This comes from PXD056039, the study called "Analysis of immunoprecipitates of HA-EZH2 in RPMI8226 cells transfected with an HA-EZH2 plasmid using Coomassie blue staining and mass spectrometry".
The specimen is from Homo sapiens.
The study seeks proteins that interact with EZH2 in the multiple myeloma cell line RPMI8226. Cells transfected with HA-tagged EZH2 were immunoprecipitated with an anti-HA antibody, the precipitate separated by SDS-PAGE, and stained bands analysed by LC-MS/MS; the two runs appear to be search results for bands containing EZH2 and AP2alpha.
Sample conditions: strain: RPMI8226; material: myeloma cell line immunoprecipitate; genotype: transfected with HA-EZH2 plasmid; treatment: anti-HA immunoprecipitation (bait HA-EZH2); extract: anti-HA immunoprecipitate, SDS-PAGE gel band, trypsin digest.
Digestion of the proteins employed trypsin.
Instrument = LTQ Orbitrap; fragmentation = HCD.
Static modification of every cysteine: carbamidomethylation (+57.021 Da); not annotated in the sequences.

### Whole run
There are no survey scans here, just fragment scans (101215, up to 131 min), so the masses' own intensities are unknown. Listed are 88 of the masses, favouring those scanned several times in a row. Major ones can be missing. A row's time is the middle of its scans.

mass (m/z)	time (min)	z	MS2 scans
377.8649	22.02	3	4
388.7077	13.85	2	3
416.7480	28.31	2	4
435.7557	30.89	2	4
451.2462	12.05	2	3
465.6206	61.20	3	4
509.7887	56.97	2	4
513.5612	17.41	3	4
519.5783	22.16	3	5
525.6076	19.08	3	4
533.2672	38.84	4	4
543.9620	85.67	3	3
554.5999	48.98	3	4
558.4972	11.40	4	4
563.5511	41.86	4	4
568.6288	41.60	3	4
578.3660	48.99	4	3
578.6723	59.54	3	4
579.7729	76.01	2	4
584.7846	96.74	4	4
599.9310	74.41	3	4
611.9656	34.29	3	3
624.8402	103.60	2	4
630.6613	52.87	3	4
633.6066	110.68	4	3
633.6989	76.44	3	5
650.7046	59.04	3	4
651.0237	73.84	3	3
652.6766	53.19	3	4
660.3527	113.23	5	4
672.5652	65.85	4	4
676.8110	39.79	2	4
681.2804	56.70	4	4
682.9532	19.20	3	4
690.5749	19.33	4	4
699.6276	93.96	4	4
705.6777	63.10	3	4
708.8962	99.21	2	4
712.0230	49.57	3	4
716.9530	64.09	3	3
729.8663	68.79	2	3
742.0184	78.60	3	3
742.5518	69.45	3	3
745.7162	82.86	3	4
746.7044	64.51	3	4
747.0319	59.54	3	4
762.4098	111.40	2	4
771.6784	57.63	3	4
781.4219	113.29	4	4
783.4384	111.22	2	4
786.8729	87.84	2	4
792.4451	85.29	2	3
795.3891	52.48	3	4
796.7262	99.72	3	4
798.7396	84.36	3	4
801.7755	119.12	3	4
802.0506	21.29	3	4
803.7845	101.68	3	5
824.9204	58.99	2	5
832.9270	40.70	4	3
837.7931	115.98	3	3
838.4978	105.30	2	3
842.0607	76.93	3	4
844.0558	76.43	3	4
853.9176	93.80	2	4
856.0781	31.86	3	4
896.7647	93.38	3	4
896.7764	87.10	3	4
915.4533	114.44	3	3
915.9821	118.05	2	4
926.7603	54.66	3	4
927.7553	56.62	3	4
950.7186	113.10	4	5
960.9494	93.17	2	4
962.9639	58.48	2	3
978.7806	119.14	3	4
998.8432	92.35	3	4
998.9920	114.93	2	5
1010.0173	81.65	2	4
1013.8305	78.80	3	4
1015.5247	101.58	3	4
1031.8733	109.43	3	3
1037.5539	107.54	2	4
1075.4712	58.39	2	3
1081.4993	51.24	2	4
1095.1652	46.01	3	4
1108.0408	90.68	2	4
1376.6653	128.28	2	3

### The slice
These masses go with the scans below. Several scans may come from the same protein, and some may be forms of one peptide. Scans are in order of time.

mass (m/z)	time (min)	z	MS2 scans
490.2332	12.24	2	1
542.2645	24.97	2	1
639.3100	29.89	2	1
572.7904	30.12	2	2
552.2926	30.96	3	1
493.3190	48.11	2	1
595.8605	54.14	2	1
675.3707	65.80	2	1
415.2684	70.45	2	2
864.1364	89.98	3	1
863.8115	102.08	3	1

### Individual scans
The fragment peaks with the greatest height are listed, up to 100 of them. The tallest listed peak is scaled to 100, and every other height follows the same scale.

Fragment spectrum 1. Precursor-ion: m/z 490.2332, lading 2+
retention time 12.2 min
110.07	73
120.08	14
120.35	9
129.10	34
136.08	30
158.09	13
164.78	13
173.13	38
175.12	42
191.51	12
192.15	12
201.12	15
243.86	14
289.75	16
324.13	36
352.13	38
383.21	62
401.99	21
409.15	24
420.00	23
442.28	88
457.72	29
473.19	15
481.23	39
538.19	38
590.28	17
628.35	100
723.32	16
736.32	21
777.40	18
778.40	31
Proposed sequence: [+27.9949]-ADHGEPIGR, 0.90
Protein: Heat shock protein HSP 90-beta (HSP90AB1, P08238) (or a close relative)
Ion assignments: imm H at 110.07, y1-NH3 at 158.09, y1 at 175.12, a3 at 324.13, b3 at 352.13, y7(2+) at 383.21, b4 at 409.15, y4 at 442.28, prec-H2O(2+) at 481.23, b5 at 538.19, y6 at 628.35

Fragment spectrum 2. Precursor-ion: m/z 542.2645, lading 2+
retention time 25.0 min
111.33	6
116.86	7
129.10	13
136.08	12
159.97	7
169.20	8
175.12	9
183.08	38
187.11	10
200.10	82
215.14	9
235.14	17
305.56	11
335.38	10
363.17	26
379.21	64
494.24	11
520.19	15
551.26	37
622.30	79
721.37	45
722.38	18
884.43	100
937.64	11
Proposed sequence: AQYVAGN[+0.9840]GFR, 0.99
Protein: Anaphase-promoting complex subunit 4 (ANAPC4, Q9UJX5)
Ion assignments: imm Y at 136.08, y1 at 175.12, b2-NH3 at 183.08, b2 at 200.10, b3 at 363.17, y3 at 379.21, y4 at 494.24, y5 at 551.26, y6 at 622.30, y7 at 721.37, y8 at 884.43

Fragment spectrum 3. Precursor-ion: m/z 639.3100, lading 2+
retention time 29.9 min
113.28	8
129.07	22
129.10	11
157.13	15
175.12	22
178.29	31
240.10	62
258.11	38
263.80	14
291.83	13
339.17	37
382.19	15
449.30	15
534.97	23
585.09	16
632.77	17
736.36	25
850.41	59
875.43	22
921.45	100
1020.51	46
Proposed sequence: EQVANS[+27.9949]AFVER, 0.85
Protein: Heat shock protein HSP 90-beta (HSP90AB1, P08238) (or a close relative)
Ion assignments: y1 at 175.12, b2-H2O at 240.10, b2 at 258.11, b3-H2O at 339.17, y6 at 736.36, y7 at 850.41, y8 at 921.45, y9 at 1020.51

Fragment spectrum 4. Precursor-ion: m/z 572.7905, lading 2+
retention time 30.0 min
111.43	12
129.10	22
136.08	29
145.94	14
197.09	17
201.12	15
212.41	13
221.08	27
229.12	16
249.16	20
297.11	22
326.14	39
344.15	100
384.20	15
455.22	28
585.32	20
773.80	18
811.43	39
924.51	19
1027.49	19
Proposed sequence: VEKLDPELDS, 0.90
Protein: Anaphase-promoting complex subunit 4 (ANAPC4, Q9UJX5)
Ion assignments: a2 at 201.12, y2 at 221.08, b2 at 229.12, b5 at 585.32, b7 at 811.43, b8 at 924.51, y9-H2O at 1027.49

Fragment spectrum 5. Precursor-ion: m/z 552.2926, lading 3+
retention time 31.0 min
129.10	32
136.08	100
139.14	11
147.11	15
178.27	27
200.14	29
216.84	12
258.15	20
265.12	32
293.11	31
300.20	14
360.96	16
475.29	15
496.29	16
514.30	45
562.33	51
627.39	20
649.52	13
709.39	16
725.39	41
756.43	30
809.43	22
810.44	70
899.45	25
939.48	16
Proposed sequence: KLGQSIESSYSSIQK, 0.99
Protein: Anaphase-promoting complex subunit 4 (ANAPC4, Q9UJX5)
Ion assignments: y1-H2O at 129.10, imm Y at 136.08, y1 at 147.11, y2-NH3 at 258.15, y4 at 475.29, b5-H2O at 496.29, b5 at 514.30, y5 at 562.33, b6 at 627.39, y6 at 725.39, b7 at 756.43, y8 at 899.45

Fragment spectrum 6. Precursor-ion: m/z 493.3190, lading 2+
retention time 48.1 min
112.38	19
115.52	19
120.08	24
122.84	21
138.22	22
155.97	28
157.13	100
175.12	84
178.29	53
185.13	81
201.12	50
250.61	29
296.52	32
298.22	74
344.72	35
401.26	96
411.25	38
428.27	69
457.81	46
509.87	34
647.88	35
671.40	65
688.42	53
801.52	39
Proposed sequence: ALLFIPRR, 0.98
Protein: Heat shock protein HSP 90-beta (HSP90AB1, P08238)
Ion assignments: imm F at 120.08, a2 at 157.13, y1 at 175.12, b2 at 185.13, b3 at 298.22, y5(2+) at 344.72, y6(2+) at 401.26, y3-NH3 at 411.25, y3 at 428.27, y7(2+) at 457.81, y5-NH3 at 671.40, y5 at 688.42, y6 at 801.52

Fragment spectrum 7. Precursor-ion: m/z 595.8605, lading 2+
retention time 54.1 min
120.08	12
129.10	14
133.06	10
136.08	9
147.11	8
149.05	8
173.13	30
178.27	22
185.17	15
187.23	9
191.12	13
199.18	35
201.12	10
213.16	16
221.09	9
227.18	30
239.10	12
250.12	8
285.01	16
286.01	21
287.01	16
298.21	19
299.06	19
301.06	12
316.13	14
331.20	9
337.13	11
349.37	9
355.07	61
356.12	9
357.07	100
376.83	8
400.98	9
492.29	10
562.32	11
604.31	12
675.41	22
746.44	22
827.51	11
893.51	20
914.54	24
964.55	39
Proposed sequence: LLAFALADTKK, 0.99
Protein: Anaphase-promoting complex subunit 4 (ANAPC4, Q9UJX5)
Ion assignments: imm F at 120.08, y1-H2O at 129.10, y1 at 147.11, a2 at 199.18, b2 at 227.18, b3 at 298.21, y5 at 562.32, y6 at 675.41, y7 at 746.44, y8 at 893.51, y9 at 964.55

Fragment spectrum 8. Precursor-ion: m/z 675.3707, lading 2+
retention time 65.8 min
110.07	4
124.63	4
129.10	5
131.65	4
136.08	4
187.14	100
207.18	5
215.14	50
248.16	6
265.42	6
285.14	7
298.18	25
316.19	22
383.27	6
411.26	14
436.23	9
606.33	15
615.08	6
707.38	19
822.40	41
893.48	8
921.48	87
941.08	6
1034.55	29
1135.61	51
Proposed sequence: TLTIVDTGIGMTK, 0.50; else TLTLVDTGIGMTK, 0.50
The sequence fits with Ile and with Leu.
Protein: Heat shock protein HSP 90-beta (HSP90AB1, P08238) (or a close relative)
Ion assignments (best match): y1-H2O at 129.10, a2 at 187.14, b2 at 215.14, y2 at 248.16, b3-H2O at 298.18, b3 at 316.19, b4-H2O at 411.26, y6 at 606.33, y7 at 707.38, y8 at 822.40, y9 at 921.48, y10 at 1034.55, y11 at 1135.61

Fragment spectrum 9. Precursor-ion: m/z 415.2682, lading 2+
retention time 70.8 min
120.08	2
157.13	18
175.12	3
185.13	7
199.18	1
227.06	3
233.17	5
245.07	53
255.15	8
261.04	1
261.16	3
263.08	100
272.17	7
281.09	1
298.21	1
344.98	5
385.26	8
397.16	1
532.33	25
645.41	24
Against scan 6, the neutral mass is about 156.10 Da lighter. Shared peaks include that scan's b2, b3 and y1. Shifted by that mass: that scan's y3 to 272.17 (y2 here), y5 to 532.33 (y4 here), y6 to 645.41 (y5 here).
Proposed sequence: ALLFIPR, 0.99
Protein: Heat shock protein HSP 90-beta (HSP90AB1, P08238) (or a close relative)
Ion assignments: imm F at 120.08, a2 at 157.13, y1 at 175.12, b2 at 185.13, y2-NH3 at 255.15, y2 at 272.17, b3 at 298.21, y3 at 385.26, y4 at 532.33, y5 at 645.41

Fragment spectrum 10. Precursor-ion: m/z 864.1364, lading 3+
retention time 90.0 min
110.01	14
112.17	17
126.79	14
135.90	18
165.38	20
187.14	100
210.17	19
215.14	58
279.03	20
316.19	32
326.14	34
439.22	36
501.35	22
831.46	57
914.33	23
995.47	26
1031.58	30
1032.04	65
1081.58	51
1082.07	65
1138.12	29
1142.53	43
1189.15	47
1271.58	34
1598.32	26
Proposed sequence: TLTIVDTGIGM[+15.9949]TKADLINN[+0.9840]LGTIAK, 0.20; else TLTIVDTGIGM[+15.9949]TKADLIN[+0.9840]NLGTIAK, 0.20; else TLTLVDTGIGM[+15.9949]TKADLIN[+0.9840]NLGTIAK, 0.20
Protein: Heat shock protein HSP 90-beta (HSP90AB1, P08238) (or a close relative), if the peptide is right
Ion assignments (best match): a2 at 187.14, b2 at 215.14, b3 at 316.19, y8 at 831.46, y20(2+) at 1032.04, y21(2+) at 1081.58, y22(2+) at 1138.12

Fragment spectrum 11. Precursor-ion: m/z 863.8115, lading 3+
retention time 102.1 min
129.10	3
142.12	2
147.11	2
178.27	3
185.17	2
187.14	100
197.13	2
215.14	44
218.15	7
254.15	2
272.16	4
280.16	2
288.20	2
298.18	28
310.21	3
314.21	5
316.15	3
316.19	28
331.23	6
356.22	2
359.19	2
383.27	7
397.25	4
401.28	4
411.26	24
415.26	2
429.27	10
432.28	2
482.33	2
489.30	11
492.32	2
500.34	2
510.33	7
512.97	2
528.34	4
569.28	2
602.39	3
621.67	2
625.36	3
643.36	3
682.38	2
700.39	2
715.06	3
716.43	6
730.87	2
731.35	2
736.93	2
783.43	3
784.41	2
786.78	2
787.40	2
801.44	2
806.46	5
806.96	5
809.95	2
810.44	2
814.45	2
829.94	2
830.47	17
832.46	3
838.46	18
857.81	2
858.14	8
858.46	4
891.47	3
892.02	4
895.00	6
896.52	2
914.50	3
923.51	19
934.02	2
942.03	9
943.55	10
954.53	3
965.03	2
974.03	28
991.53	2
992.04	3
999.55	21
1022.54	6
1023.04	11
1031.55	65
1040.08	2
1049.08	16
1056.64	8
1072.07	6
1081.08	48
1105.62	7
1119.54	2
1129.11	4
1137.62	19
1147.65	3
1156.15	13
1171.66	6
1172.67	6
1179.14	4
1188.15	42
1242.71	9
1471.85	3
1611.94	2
Proposed sequence: TLTIVDTGIGM[+15.9949]TKADLINNLGTIAK, 0.50; else TLTLVDTGIGM[+15.9949]TKADLINNLGTIAK, 0.50
The sequence fits with Ile and with Leu.
Protein: Heat shock protein HSP 90-beta (HSP90AB1, P08238) (or a close relative)
Ion assignments (best match): y1-H2O at 129.10, y1 at 147.11, a2 at 187.14, b2-H2O at 197.13, b2 at 215.14, y2 at 218.15, int TGI at 272.16, a3 at 288.20, b3-H2O at 298.18, y3-NH3 at 314.21, int VDT at 316.15, b3 at 316.19, y3 at 331.23, a4 at 401.28, b4-H2O at 411.26, y4-NH3 at 415.26, b4 at 429.27, y4 at 432.28, y5 at 489.30, a5 at 500.34, b5-H2O at 510.33, b5 at 528.34, y6 at 602.39, b6-H2O at 625.36, b6 at 643.36, y7 at 716.43, b8-H2O at 783.43, b8 at 801.44, y16-CH4SO(2+) at 806.46, y16-CH4SO(2+) iso1 at 806.96, y15(2+) at 809.95, y16-NH3(2+) at 829.94, y8 at 830.47, y16(2+) at 838.46, prec-H2O(3+) at 857.81, prec-NH3(3+) at 858.14, y17(2+) at 895.00, b9-H2O at 896.52, y18-H2O(2+) at 914.50, y18(2+) at 923.51, y19-CH4SO(2+) at 942.03, y9 at 943.55, y19-H2O(2+) at 965.03, y19(2+) at 974.03, y20-CH4SO(2+) at 999.55, y20-H2O(2+) at 1022.54, y20-NH3(2+) at 1023.04, y20(2+) at 1031.55, y21-CH4SO(2+) at 1049.08, y10 at 1056.64, y21-H2O(2+) at 1072.07, y21(2+) at 1081.08, y22-CH4SO(2+) at 1105.62, y22-NH3(2+) at 1129.11, y22(2+) at 1137.62, y23-CH4SO(2+) at 1156.15, y11 at 1171.66, y11 iso1 at 1172.67, y23-H2O(2+) at 1179.14, y23(2+) at 1188.15, y12 at 1242.71, y14 at 1471.85

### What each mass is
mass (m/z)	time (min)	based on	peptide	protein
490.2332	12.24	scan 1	[+27.9949]-ADHGEPIGR	HSP90AB1 (or a close relative)
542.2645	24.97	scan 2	AQYVAGN[+0.9840]GFR	ANAPC4
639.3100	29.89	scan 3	EQVANS[+27.9949]AFVER	HSP90AB1 (or a close relative)
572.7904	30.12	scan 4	VEKLDPELDS	ANAPC4
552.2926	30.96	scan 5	KLGQSIESSYSSIQK	ANAPC4
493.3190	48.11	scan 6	ALLFIPRR	HSP90AB1
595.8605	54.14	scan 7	LLAFALADTKK	ANAPC4
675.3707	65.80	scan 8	TLTIVDTGIGMTK (I or L uncertain)	HSP90AB1 (or a close relative)
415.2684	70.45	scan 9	ALLFIPR	HSP90AB1 (or a close relative)
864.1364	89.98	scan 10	TLTIVDTGIGM[+15.9949]TKADLINN[+0.9840]LGTIAK (only a guess)	HSP90AB1 (or a close relative), if the peptide is right
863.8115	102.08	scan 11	TLTIVDTGIGM[+15.9949]TKADLINNLGTIAK (I or L uncertain)	HSP90AB1 (or a close relative)

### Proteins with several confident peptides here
- Scans 1, 3, 6, 8, 9 and 11: 6 peptides of Heat shock protein HSP 90-beta (HSP90AB1, P08238). These scans cover residues 83-107, 169-177, 331-338 and 492-502 of its 724 residues. 5 of the peptides could also come from a close relative. Scan 10 may belong here too.
- Scans 2, 4, 5 and 7: 4 peptides of Anaphase-promoting complex subunit 4 (ANAPC4, Q9UJX5). These scans cover residues 79-89, 332-346, 719-728 and 799-808 of its 808 residues.